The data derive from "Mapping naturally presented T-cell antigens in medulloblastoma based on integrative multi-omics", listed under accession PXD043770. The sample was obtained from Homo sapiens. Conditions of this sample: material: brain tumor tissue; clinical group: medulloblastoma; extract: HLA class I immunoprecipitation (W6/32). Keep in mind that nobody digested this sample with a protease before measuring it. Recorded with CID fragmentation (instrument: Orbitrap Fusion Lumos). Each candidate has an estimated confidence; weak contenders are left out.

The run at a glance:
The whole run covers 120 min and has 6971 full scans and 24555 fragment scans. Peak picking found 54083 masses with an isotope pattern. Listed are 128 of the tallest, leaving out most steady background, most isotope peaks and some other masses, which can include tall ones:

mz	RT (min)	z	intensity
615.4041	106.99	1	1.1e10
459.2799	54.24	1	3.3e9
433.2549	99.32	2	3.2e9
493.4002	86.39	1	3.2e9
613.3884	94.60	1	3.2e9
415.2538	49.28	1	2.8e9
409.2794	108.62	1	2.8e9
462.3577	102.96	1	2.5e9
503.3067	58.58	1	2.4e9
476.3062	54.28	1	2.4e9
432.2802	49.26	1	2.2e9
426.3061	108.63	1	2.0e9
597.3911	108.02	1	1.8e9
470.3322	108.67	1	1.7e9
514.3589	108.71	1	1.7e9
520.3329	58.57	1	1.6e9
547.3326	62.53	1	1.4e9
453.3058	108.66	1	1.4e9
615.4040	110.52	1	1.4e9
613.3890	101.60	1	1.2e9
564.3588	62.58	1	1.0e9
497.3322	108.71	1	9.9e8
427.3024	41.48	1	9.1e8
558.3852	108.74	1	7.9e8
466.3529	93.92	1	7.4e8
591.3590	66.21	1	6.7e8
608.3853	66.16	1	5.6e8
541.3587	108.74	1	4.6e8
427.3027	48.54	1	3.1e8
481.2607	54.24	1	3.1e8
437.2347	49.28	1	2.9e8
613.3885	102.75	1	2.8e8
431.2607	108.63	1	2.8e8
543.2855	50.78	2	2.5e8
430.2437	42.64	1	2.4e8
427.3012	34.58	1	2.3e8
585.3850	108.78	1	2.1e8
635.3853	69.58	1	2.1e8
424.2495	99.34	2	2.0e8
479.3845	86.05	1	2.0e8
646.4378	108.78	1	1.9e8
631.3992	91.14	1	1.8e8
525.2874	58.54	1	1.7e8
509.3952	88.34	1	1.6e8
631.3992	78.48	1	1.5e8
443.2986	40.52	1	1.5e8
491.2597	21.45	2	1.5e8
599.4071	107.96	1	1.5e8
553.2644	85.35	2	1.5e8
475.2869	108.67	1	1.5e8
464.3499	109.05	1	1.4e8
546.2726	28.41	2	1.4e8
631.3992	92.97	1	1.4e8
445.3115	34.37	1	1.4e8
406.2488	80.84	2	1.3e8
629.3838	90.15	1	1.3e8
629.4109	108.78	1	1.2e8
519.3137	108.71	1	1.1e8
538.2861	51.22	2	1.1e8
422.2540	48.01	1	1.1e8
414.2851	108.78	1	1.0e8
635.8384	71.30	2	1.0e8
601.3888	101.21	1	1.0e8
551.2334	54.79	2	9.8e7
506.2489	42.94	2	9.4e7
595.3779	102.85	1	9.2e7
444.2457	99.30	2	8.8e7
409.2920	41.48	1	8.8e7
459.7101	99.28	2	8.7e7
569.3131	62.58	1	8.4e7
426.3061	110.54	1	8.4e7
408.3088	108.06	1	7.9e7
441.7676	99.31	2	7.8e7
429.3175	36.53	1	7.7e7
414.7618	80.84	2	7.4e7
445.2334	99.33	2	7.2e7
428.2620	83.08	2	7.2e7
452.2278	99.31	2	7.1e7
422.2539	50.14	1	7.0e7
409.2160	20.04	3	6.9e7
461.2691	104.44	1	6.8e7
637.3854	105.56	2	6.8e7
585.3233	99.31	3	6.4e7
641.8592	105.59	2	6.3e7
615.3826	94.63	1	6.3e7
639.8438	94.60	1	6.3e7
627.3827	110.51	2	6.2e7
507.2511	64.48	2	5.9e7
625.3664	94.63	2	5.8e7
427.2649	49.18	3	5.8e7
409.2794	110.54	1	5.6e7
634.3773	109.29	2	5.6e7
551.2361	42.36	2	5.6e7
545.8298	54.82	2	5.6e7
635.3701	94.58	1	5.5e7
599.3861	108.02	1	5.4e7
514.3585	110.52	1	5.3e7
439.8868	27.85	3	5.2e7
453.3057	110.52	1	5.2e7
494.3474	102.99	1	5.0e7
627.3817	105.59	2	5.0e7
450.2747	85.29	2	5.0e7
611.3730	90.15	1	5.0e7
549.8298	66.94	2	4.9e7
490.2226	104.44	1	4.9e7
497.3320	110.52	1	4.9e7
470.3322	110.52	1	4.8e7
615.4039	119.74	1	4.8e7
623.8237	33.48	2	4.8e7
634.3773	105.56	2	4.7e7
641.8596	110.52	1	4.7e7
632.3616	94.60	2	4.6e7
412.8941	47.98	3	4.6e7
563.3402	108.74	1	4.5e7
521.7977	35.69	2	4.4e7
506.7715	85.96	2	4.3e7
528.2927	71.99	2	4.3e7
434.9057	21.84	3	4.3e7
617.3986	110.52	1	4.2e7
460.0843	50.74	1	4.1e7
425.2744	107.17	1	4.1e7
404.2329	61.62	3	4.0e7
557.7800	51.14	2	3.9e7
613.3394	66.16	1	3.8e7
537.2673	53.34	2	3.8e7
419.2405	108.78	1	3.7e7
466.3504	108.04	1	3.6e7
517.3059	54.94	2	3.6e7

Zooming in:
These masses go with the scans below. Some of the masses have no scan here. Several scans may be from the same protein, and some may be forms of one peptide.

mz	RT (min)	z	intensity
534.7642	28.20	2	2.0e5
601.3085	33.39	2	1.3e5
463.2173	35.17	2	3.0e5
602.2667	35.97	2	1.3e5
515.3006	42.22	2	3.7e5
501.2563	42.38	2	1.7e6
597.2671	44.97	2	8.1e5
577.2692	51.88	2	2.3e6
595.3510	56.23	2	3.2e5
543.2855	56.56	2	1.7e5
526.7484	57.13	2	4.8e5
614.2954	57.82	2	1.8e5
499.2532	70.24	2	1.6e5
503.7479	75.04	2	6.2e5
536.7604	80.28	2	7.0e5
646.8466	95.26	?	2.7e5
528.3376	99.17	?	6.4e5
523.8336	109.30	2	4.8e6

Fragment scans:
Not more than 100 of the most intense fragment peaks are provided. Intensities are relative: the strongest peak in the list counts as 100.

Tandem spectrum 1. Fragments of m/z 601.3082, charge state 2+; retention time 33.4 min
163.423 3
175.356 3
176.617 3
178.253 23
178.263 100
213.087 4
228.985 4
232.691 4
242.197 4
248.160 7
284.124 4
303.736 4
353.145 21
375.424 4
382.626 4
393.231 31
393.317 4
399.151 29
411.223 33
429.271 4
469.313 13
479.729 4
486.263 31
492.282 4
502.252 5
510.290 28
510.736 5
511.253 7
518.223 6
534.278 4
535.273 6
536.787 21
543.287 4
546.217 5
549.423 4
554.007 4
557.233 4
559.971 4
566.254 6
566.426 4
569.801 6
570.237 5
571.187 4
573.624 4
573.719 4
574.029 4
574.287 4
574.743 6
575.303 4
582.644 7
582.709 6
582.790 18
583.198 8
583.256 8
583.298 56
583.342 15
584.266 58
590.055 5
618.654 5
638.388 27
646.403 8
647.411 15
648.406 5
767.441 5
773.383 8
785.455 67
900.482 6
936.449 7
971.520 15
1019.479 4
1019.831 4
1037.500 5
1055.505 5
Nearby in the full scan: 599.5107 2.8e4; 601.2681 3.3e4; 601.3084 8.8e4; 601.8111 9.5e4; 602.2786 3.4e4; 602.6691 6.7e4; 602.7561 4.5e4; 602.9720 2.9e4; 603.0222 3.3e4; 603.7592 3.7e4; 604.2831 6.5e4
Peptide call: ETADFKVYTK, firm
Source protein: Filamin-A (FLNA, P21333)
What each peak is: 785.455 y6 | 411.223 y3 | 486.263 y8^2+ | 393.231 y6^2+ | 399.151 b4-H2O | 510.290 y4 | 638.388 y5 | 536.787 y9^2+ | 971.520 y8 | 773.383 b7-H2O | 248.160 y2 | 936.449 b8-H2O | 900.482 y7 | 767.441 y6-H2O | 1055.505 b9 | 1037.500 b9-H2O | 546.217 b5-H2O | 492.282 y4-H2O | 213.087 b2-H2O | 284.124 b3-H2O

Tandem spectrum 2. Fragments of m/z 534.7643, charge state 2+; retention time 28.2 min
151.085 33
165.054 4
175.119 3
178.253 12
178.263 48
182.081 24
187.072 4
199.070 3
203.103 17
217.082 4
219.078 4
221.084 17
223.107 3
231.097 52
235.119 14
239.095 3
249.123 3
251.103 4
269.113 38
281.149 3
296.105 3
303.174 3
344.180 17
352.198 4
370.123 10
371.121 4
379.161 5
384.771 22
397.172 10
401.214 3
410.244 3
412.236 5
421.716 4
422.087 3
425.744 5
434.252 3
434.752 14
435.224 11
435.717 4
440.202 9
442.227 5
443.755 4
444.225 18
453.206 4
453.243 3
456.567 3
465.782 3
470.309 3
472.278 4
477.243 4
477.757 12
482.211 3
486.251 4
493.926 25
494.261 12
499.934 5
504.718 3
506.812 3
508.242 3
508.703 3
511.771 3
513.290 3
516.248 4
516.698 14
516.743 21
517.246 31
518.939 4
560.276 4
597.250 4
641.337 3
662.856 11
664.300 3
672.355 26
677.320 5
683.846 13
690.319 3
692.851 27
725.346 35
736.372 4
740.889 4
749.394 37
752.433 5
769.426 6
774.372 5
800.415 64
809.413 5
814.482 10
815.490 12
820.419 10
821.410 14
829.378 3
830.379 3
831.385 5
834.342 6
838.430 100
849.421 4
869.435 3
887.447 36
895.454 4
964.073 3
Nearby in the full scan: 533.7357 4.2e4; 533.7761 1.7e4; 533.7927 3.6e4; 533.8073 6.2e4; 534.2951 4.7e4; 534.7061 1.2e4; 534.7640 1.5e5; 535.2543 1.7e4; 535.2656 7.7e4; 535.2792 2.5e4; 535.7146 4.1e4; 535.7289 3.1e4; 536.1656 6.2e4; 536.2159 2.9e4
Peptide call: TEIKEAQSY, firm
Source protein: Teashirt homolog 1 (TSHZ1, Q6ZSZ6)
What each peak is: 838.430 y7 | 800.415 b7 | 231.097 b2 | 269.113 y2 | 887.447 b8 | 725.346 y6 | 672.355 b6 | 182.081 y1 | 444.225 b8^2+ | 203.103 a2 | 344.180 b3 | 821.410 y7-NH3 | 435.224 b8-H2O^2+ | 820.419 y7-H2O | 397.172 y3 | 379.161 y3-H2O | 435.717 b8-NH3^2+ | 472.278 b4 | 597.250 y5 | 251.103 y2-H2O | 869.435 b8-H2O

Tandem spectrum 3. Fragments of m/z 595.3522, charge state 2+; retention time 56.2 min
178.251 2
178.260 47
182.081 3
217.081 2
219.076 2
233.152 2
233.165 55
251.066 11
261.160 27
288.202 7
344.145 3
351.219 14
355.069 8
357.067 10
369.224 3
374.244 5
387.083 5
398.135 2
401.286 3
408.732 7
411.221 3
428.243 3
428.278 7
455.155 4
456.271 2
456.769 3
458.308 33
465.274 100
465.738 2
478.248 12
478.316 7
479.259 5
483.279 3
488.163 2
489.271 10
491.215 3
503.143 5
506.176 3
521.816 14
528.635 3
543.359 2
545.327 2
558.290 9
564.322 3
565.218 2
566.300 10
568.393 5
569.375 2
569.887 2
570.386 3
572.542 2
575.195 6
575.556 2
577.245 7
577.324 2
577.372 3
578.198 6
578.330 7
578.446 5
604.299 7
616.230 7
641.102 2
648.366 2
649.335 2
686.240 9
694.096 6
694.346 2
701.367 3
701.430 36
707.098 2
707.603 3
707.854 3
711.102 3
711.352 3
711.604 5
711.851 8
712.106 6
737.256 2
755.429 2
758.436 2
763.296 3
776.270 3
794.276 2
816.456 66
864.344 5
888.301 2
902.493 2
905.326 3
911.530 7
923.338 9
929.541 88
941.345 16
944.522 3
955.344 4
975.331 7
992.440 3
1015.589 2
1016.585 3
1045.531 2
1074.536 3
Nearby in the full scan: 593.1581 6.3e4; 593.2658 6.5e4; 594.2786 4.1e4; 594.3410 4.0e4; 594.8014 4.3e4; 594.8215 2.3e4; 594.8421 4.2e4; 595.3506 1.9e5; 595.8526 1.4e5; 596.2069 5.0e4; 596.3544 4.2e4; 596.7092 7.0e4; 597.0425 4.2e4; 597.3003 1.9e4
Peptide call: FIIDDKGILR, firm
Source protein: Peroxiredoxin-1 (PRDX1, Q06830) (or a close relative)
What each peak is: 465.274 y8^2+ | 929.541 y8 | 816.456 y7 | 233.165 a2 | 701.430 y6 | 458.308 y4 | 261.160 b2 | 351.219 y6^2+ | 521.816 y9^2+ | 489.271 b4 | 604.299 b5 | 911.530 y8-H2O | 288.202 y2 | 408.732 y7^2+ | 374.244 b3 | 344.145 int. IDD | 401.286 y3 | 1016.585 b9 iso1 | 456.271 y8-H2O^2+ | 902.493 b8 | 1015.589 b9 | 569.375 y5-NH3

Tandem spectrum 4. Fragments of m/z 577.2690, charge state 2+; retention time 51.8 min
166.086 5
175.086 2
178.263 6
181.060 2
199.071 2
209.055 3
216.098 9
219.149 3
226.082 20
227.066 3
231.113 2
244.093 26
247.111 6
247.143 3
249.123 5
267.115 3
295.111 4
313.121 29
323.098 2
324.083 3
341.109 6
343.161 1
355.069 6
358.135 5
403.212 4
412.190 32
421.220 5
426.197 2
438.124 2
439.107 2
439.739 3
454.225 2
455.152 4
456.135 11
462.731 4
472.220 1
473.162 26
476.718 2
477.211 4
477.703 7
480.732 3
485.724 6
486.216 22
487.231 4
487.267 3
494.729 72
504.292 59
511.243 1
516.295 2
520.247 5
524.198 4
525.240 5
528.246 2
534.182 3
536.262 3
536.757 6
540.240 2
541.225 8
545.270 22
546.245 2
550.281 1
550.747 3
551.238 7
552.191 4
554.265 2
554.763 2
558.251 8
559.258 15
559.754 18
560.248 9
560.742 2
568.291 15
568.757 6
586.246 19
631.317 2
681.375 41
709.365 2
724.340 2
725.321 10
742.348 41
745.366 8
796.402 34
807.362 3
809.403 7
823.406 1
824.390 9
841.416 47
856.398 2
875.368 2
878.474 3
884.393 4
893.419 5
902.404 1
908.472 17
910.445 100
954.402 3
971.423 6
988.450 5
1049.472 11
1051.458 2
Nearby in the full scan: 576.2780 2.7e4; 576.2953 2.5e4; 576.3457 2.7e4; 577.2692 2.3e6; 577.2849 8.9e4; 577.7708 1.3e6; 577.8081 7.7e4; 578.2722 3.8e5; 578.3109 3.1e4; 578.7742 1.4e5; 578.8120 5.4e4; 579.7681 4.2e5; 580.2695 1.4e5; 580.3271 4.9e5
Peptide call: NENDIRVM(+15.99)F, firm
Source protein: CUGBP Elav-like family member 2 (CELF2, O95319)
What each peak is: 910.445 y7 | 494.729 b8^2+ | 504.292 y4-CH4SO | 841.416 b7 | 742.348 b6 | 681.375 y5 | 796.402 y6 | 412.190 y3 | 313.121 y2 | 244.093 b2 | 473.162 b4 | 486.216 b8-NH3^2+ | 545.270 precursor-CH4SO^2+ | 226.082 b2-H2O | 586.246 b5 | 568.291 y4 | 456.135 b4-NH3 | 725.321 b6-NH3 | 824.390 b7-NH3 | 216.098 a2 | 558.251 a5 | 971.423 b8-NH3 | 247.111 int. VM(+15.99) | 568.757 precursor-NH3^2+ | 485.724 b8-H2O^2+ | 341.109 b3-NH3 | 249.123 y2-CH4SO | 893.419 y7-NH3 | 358.135 b3 | 166.086 y1 | 520.247 y8^2+ | 988.450 b8 | 295.111 y2-H2O | 455.152 b4-H2O | 403.212 int. RVM(+15.99) | 227.066 b2-NH3 | 516.295 int. IRVM(+15.99) | 724.340 b6-H2O | 343.161 int. NDI | 823.406 b7-H2O | 550.281 y4-H2O | 511.243 y8-H2O^2+

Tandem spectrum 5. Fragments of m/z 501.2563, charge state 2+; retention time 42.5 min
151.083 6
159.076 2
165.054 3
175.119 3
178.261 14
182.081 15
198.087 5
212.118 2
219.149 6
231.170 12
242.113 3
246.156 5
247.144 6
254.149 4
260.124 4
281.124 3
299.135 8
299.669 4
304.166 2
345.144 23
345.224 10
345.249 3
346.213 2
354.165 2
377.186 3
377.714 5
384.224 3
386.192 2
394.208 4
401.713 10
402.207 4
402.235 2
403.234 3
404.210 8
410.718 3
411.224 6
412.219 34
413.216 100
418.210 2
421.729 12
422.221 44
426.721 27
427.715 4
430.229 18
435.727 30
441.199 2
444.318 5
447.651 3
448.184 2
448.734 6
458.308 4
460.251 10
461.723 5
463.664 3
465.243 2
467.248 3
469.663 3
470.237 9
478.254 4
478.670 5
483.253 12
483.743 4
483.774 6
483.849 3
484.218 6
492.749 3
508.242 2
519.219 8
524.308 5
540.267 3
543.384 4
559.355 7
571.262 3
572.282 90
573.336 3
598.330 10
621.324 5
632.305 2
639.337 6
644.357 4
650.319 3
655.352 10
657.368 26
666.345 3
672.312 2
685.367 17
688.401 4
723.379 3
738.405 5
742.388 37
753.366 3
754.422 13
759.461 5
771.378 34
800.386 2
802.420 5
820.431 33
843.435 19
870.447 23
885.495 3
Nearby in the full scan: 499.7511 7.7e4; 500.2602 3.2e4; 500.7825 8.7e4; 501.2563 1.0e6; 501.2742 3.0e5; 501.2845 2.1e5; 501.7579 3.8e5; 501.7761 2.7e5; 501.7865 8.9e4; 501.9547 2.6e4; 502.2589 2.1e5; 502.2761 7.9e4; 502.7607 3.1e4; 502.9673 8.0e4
Peptide call: SATGLARYY, firm
Source protein: Voltage-dependent calcium channel subunit alpha-2/delta-1 (CACNA2D1, P54289)
What each peak is: 413.216 y7-H2O^2+ | 572.282 y4 | 422.221 y7^2+ | 742.388 y6 | 412.219 b5-H2O | 820.431 b8 | 657.368 b7 | 345.144 y2 | 843.435 y7 | 430.229 b5 | 685.367 y5 | 182.081 y1 | 483.253 b6-H2O | 401.713 b8-H2O^2+ | 299.135 b4-H2O | 448.734 y8-H2O^2+ | 484.218 y3-NH3 | 802.420 b8-H2O | 260.124 b3 | 402.207 b8-NH3^2+ | 242.113 b3-H2O | 410.718 b8^2+ | 402.235 a5 | 159.076 b2

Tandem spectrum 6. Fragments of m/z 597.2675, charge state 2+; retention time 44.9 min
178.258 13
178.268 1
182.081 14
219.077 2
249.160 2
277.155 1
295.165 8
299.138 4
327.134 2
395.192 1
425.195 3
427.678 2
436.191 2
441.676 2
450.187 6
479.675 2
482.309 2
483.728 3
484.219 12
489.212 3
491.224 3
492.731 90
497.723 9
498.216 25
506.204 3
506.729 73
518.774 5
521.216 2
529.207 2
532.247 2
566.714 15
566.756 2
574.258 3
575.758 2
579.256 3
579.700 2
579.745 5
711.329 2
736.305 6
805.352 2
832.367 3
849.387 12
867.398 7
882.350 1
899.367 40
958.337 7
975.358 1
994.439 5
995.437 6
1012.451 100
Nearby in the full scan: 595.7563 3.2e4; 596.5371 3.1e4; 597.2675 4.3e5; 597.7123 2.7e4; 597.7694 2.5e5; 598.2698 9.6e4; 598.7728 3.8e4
Peptide call: YYGHTNYIY, firm
Source protein: Phospholipase A-2-activating protein (PLAA, Q9Y263)
What each peak is: 1012.451 b8 | 506.729 b8^2+ | 899.367 b7 | 498.216 b8-NH3^2+ | 182.081 y1 | 849.387 y7-H2O | 497.723 b8-H2O^2+ | 295.165 y2 | 867.398 y7 | 995.437 b8-H2O iso1 | 736.305 b6 | 450.187 b7^2+ | 994.439 b8-H2O | 299.138 a2 | 425.195 y7-H2O^2+ | 441.676 b7-NH3^2+ | 521.216 b4 | 327.134 b2 | 277.155 y2-H2O

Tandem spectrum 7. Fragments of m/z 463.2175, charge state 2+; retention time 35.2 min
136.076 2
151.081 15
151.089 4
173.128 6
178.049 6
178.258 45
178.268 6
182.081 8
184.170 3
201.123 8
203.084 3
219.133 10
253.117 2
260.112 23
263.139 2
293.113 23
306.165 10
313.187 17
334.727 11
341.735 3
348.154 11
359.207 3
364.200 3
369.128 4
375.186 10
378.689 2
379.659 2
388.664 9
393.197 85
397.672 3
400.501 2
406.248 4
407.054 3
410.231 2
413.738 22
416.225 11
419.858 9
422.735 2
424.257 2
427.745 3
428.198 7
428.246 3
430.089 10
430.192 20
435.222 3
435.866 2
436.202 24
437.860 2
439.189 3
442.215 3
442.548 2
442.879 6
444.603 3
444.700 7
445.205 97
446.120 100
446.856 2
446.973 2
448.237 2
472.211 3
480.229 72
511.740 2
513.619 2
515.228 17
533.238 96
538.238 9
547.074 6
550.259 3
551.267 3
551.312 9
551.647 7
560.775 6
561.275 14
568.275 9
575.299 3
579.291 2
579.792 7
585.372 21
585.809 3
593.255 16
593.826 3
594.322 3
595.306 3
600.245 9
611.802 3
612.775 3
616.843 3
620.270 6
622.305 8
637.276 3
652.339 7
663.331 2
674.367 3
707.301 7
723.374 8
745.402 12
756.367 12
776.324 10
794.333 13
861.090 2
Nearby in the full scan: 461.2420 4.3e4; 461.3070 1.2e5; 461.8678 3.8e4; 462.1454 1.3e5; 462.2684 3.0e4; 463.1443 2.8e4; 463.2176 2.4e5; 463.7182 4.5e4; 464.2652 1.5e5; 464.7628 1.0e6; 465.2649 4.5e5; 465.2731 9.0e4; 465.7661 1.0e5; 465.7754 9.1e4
Peptide call: MATAASSSSL, firm
Source protein: Actin, cytoplasmic 1 (ACTB, P60709) (or a close relative)
What each peak is: 533.238 b6 | 393.197 y4 | 480.229 y5 | 515.228 b6-H2O | 794.333 b9 | 219.133 y2 | 306.165 y3 | 375.186 y4-H2O | 776.324 b9-H2O | 622.305 y7 | 201.123 y2-H2O | 428.198 b5-H2O | 707.301 b8 | 620.270 b7 | 551.267 y6 | 203.084 b2

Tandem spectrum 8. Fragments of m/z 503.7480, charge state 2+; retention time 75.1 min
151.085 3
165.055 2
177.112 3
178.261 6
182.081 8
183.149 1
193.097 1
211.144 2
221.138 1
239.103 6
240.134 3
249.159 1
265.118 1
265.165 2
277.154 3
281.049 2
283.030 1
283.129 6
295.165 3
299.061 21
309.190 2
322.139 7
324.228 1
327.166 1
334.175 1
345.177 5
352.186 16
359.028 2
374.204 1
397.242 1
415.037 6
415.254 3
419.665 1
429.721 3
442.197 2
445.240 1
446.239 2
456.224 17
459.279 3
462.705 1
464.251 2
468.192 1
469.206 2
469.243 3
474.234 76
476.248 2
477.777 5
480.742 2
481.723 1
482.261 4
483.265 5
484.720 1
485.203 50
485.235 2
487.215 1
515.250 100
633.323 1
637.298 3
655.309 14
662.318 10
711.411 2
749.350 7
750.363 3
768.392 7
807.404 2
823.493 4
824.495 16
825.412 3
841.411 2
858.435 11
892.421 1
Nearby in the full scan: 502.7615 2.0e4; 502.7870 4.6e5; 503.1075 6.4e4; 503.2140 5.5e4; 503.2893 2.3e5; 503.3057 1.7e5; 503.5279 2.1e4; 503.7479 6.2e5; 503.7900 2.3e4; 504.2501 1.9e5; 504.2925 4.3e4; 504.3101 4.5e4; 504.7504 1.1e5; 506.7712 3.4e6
Peptide call: GTVSFYLGY, firm
Source protein: Ubiquitin-like modifier-activating enzyme 5 (UBA5, Q9GZZ9)
What each peak is: 515.250 y4 | 474.234 b5-H2O | 352.186 y3 | 655.309 b6 | 662.318 y5 | 182.081 y1 | 768.392 b7 | 749.350 y6 | 239.103 y2 | 345.177 b4 | 240.134 b3-H2O | 637.298 b6-H2O | 277.154 int. YL | 825.412 b8 | 807.404 b8-H2O | 327.166 b4-H2O | 249.159 int. YL-CO | 334.175 y3-H2O

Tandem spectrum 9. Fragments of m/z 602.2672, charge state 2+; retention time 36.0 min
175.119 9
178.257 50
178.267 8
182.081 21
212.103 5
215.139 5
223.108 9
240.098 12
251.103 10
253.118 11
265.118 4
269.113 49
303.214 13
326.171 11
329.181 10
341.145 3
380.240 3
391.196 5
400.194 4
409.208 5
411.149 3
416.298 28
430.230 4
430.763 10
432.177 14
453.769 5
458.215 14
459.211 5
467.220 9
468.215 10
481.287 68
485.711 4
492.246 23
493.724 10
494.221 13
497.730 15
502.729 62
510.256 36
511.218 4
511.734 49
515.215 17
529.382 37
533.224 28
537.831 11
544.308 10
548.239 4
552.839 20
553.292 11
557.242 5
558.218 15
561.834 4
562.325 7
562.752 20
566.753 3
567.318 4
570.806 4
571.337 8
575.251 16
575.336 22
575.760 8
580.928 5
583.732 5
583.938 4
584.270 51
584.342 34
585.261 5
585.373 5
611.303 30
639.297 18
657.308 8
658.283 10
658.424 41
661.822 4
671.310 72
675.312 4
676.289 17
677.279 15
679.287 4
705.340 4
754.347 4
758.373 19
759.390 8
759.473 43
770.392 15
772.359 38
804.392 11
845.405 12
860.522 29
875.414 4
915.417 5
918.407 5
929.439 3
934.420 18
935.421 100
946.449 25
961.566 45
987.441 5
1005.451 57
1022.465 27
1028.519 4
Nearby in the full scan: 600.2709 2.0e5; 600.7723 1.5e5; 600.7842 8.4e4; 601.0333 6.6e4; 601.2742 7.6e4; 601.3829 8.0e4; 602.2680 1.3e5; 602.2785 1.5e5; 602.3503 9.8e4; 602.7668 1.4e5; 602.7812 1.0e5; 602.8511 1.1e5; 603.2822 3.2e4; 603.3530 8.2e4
Peptide call: NERDGVTYSY, firm
Source protein: Serine incorporator 1 (SERINC1, Q9NRX5)
What each peak is: 935.421 b8 | 671.310 b6 | 502.729 b9-H2O^2+ | 511.734 b9^2+ | 269.113 y2 | 772.359 b7 | 533.224 y4 | 182.081 y1 | 515.215 y4-H2O | 432.177 y3 | 251.103 y2-H2O | 468.215 b8^2+ | 459.211 b8-H2O^2+ | 400.194 b3 | 754.347 b7-H2O
Looks chimeric with: QETSFTKEAY [z=2] - 253.118 y2 | 510.256 y4 | 611.303 y5 | 758.373 y6 | 845.405 y7 | 946.449 y8

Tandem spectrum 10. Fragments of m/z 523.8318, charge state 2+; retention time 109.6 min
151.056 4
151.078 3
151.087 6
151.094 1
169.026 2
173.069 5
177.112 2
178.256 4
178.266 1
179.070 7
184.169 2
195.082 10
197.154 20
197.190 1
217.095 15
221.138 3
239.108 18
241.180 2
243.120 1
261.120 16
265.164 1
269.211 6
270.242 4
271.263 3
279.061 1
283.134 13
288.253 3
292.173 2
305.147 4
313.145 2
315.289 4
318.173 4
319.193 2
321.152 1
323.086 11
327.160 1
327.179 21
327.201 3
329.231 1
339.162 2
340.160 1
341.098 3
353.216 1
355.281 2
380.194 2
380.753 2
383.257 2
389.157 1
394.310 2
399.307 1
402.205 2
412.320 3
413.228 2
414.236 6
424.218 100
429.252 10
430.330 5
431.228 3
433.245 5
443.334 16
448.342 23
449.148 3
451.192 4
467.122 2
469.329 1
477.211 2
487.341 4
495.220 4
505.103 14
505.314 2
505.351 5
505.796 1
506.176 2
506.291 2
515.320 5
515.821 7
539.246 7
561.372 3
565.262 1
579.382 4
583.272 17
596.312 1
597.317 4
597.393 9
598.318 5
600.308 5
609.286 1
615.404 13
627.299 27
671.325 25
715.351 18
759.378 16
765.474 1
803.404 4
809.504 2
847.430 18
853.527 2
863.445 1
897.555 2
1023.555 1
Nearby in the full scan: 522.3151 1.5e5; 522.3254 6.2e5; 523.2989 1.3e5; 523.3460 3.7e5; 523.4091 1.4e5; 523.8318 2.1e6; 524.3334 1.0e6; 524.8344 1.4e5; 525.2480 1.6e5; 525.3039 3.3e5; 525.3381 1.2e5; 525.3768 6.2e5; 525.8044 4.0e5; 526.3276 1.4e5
Peptide call: unassigned

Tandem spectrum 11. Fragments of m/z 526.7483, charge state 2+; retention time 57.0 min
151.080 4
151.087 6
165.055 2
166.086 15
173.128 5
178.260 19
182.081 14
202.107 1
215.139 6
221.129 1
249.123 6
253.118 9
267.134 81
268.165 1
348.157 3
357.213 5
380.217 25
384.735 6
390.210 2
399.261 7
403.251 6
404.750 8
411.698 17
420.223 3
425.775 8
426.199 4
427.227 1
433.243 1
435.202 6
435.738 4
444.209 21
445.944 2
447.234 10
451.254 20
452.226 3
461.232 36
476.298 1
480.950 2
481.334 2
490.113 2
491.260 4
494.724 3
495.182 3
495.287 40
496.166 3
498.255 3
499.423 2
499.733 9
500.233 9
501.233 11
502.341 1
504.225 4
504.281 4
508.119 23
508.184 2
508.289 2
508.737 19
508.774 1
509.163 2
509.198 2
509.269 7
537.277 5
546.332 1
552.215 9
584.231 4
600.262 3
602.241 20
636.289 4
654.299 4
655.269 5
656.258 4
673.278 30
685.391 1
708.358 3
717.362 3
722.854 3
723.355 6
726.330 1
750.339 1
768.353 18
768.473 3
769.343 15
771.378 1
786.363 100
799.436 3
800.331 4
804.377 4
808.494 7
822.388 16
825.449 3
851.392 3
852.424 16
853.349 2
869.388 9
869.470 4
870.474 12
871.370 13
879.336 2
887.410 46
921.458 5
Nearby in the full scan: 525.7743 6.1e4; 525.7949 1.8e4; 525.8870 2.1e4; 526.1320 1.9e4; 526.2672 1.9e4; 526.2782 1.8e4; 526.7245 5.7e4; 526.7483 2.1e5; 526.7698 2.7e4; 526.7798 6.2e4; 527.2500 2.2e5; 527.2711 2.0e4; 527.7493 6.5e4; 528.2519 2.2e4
Peptide call: EENGTAAITF, good
Source protein: Survival of motor neuron-related-splicing factor 30 (SMNDC1, O75940)
What each peak is: 786.363 b8 | 267.134 y2 | 887.410 b9 | 673.278 b7 | 380.217 y3 | 602.241 b6 | 451.254 y4 | 768.353 b8-H2O | 166.086 y1 | 769.343 b8-NH3 | 215.139 int. IT | 249.123 y2-H2O | 357.213 int. TAAI | 655.269 b7-H2O | 656.258 b7-NH3 | 584.231 b6-H2O | 504.281 y5-H2O | 433.243 y4-H2O

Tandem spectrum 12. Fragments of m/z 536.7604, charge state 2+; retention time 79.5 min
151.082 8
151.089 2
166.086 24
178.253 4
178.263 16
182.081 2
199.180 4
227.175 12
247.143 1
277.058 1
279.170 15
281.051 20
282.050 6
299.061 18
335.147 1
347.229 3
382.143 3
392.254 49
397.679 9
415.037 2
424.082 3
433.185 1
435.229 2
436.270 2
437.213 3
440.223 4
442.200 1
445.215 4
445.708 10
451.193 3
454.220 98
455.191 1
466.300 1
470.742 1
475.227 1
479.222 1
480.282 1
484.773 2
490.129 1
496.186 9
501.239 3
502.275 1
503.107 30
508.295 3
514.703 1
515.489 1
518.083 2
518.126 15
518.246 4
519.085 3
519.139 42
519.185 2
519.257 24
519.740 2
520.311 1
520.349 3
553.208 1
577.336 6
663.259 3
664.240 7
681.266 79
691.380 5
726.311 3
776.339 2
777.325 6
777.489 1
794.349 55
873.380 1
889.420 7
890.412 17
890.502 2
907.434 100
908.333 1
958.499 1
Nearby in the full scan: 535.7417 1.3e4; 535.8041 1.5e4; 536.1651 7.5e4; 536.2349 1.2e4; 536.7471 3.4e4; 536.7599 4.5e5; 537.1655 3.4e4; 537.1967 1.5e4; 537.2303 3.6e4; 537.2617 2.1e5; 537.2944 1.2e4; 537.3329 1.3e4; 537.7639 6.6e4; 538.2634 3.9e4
Peptide call: SM(+15.99)FNGQLLF, firm
Source protein: Heterogeneous nuclear ribonucleoprotein M (HNRNPM, P52272)
What each peak is: 907.434 b8 | 681.266 b6 | 794.349 b7 | 392.254 y3 | 166.086 y1 | 890.412 b8-NH3 | 279.170 y2 | 227.175 int. LL | 496.186 b4 | 664.240 b6-NH3 | 889.420 b8-H2O | 577.336 y5 | 777.325 b7-NH3 | 691.380 y6 | 199.180 int. LL-CO | 663.259 b6-H2O | 382.143 b3 | 776.339 b7-H2O | 553.208 b5 | 520.311 y4

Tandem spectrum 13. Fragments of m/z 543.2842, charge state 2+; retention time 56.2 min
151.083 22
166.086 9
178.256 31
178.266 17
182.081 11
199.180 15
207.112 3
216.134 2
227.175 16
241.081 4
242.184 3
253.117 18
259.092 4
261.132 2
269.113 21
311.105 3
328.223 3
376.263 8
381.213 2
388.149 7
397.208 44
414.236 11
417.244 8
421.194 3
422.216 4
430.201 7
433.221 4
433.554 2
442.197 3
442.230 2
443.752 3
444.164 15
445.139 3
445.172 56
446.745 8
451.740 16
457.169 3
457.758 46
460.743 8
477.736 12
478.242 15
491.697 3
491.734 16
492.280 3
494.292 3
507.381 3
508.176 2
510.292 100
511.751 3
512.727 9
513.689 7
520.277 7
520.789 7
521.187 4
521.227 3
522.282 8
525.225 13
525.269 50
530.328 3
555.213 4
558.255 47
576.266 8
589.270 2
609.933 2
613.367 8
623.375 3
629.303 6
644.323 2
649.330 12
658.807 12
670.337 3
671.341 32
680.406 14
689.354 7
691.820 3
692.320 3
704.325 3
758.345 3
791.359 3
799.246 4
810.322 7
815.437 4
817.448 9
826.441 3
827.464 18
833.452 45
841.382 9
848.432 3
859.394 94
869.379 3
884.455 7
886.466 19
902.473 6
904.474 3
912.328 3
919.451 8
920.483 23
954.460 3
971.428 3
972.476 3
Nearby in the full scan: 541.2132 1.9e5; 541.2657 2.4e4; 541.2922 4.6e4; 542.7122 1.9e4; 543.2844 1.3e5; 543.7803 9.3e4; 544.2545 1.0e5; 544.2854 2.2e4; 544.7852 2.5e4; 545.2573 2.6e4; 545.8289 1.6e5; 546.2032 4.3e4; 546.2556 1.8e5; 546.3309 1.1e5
Peptide call: ILTERGYSF, firm
Source protein: Actin, cytoplasmic 1 (ACTB, P60709) (or a close relative)
What each peak is: 859.394 y7 | 833.452 b7 | 920.483 b8 | 253.117 y2 | 227.175 b2 | 451.740 b8-H2O^2+ | 199.180 a2 | 477.736 y8-H2O^2+ | 166.086 y1 | 841.382 y7-H2O | 460.743 b8^2+ | 613.367 b5 | 430.201 y7^2+ | 902.473 b8-H2O | 629.303 y5 | 815.437 b7-H2O | 758.345 y6 | 421.194 y7-H2O^2+ | 328.223 b3 | 954.460 y8-H2O | 972.476 y8
Looks chimeric with: EEFGIIKSY [z=2] - 182.081 y1 | 259.092 b2 | 269.113 y2 | 397.208 y3 | 510.292 y4 | 576.266 b5 | 623.375 y5 | 689.354 b6 | 817.448 b7 | 827.464 y7 | 904.474 b8

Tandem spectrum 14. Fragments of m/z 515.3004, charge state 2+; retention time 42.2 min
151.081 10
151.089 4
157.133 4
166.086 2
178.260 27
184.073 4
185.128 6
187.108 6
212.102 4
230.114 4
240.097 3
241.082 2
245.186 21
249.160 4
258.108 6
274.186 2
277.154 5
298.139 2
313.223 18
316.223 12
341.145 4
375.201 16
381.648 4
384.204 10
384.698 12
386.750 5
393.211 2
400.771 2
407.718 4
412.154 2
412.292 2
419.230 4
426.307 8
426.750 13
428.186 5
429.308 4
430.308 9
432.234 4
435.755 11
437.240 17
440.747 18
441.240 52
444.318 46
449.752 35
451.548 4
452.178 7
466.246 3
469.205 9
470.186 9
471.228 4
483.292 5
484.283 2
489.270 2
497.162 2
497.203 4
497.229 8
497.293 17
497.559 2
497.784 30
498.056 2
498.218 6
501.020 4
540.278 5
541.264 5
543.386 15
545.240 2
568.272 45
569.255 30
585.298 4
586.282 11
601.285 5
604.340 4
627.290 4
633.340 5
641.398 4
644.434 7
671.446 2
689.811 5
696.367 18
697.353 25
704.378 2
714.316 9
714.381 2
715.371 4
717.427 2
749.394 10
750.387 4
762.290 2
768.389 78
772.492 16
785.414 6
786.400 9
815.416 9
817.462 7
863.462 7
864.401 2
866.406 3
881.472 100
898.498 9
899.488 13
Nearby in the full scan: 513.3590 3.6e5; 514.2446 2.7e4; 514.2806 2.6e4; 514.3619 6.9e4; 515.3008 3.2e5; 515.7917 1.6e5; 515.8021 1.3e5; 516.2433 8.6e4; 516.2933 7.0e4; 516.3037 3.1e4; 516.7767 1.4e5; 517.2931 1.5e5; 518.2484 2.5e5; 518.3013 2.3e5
Peptide call: QETQVKALL, firm
Source protein: GTPase IMAP family member 8 (GIMAP8, Q8ND71)
What each peak is: 881.472 b8-NH3 | 768.389 b7-NH3 | 441.240 b8-NH3^2+ | 444.318 y4 | 568.272 b5-H2O | 449.752 b8^2+ | 569.255 b5-NH3 | 697.353 b6-NH3 | 245.186 y2 | 440.747 b8-H2O^2+ | 313.223 int. KAL | 696.367 b6-H2O | 772.492 y7 | 543.386 y5 | 384.698 b7-NH3^2+ | 316.223 y3 | 586.282 b5 | 384.204 b7-H2O^2+ | 469.205 b4-H2O | 470.186 b4-NH3 | 898.498 b8 | 426.307 y4-H2O | 185.128 int. AL | 258.108 b2 | 785.414 b7 | 386.750 y7^2+ | 230.114 a2 | 341.145 b3-H2O | 157.133 int. AL-CO | 240.097 b2-H2O | 393.211 b7^2+ | 241.082 b2-NH3 | 671.446 y6 | 412.292 int. VKAL | 714.381 b6

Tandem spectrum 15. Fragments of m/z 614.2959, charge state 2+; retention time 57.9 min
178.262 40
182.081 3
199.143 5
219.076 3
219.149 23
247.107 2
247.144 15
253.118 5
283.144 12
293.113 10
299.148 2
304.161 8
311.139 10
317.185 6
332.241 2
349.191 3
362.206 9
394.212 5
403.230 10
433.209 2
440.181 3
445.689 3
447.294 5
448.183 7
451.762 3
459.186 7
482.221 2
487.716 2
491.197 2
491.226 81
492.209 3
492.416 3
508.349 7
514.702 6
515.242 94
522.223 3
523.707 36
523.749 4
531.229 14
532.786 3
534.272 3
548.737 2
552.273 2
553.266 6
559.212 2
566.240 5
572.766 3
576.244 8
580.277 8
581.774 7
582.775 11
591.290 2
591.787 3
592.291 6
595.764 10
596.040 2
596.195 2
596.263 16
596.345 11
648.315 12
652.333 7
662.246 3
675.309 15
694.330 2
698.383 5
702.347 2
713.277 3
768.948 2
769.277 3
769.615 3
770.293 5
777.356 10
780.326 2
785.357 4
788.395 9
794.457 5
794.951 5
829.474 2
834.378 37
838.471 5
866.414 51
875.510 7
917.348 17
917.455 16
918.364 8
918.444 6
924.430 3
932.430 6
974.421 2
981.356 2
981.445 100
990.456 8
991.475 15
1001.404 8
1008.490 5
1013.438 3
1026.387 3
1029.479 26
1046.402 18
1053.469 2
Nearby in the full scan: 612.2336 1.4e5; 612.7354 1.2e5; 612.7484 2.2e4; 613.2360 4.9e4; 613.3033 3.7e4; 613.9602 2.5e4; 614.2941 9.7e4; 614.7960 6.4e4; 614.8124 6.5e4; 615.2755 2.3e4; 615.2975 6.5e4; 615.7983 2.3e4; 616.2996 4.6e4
Peptide call: FVFGENMVER, firm
Source protein: Ran-binding protein 3-like (RANBP3L, Q86VV4)
What each peak is: 981.445 y8 | 491.226 y8^2+ | 834.378 y7 | 219.149 a2 | 247.144 b2 | 648.315 y5 | 403.230 y3 | 777.356 y6 | 304.161 y2 | 580.277 b5 | 448.183 int. FGEN | 394.212 b3 | 924.430 b8 | 534.272 y4 | 1053.469 b9 | 482.221 y8-H2O^2+ | 433.209 int. VFGE

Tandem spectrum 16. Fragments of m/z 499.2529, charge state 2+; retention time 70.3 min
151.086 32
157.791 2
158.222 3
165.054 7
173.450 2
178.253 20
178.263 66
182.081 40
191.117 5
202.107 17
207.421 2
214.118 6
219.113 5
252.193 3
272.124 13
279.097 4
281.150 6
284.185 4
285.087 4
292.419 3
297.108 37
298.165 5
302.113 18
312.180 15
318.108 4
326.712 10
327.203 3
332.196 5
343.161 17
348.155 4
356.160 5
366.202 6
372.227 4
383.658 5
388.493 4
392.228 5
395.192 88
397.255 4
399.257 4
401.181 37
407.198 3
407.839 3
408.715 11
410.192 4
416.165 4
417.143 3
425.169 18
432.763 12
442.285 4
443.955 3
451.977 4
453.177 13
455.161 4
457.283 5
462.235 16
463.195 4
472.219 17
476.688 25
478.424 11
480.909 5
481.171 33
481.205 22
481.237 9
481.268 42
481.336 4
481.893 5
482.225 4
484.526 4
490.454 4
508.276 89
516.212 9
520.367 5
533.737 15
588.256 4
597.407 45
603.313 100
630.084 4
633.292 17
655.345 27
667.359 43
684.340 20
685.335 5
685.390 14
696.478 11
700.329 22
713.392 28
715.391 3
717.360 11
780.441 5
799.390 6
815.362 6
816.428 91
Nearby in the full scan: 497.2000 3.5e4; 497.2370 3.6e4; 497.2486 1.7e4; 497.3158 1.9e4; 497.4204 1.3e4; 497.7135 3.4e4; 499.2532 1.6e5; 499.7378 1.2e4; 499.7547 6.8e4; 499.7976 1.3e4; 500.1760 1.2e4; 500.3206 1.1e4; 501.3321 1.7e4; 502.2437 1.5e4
Peptide call: AEAAFLNVY, firm
Source protein: Homeobox protein cut-like 1 (CUX1, P39880)
What each peak is: 603.313 b6 | 816.428 b8 | 508.276 y4 | 395.192 y3 | 182.081 y1 | 655.345 y5 | 700.329 b7-NH3 | 343.161 b4 | 472.219 b5-H2O | 272.124 b3 | 717.360 b7 | 281.150 y2 | 332.196 int. AFL | 327.203 int. LNV

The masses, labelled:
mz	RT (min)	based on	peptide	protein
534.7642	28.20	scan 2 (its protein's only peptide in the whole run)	TEIKEAQSY	TSHZ1 (rests on one peptide)
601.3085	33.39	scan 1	ETADFKVYTK	FLNA
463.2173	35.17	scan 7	MATAASSSSL	ACTB (or a close relative)
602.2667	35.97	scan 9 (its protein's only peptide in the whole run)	NERDGVTYSY	SERINC1 (rests on one peptide)
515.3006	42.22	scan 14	QETQVKALL	GIMAP8
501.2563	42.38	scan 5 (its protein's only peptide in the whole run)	SATGLARYY	CACNA2D1 (rests on one peptide)
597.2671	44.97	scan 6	YYGHTNYIY	PLAA
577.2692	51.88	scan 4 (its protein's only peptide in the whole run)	NENDIRVM(+15.99)F	CELF2 (rests on one peptide)
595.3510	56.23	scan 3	FIIDDKGILR	PRDX1 (or a close relative)
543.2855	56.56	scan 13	ILTERGYSF	ACTB (or a close relative)
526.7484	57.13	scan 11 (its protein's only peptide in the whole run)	EENGTAAITF	SMNDC1 (rests on one peptide)
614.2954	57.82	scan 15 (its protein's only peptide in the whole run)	FVFGENMVER	RANBP3L (rests on one peptide)
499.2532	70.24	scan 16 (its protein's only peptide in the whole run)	AEAAFLNVY	CUX1 (rests on one peptide)
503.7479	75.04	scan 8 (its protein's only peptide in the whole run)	GTVSFYLGY	UBA5 (rests on one peptide)
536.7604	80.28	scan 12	SM(+15.99)FNGQLLF	HNRNPM
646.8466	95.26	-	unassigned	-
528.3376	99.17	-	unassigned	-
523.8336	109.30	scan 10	unassigned	-

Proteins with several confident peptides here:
- Scans 7 and 13: 2 peptides of Actin, cytoplasmic 1 (ACTB, P60709). These scans cover residues 192-200 and 227-236 of its 375 residues. Each could also come from a close relative.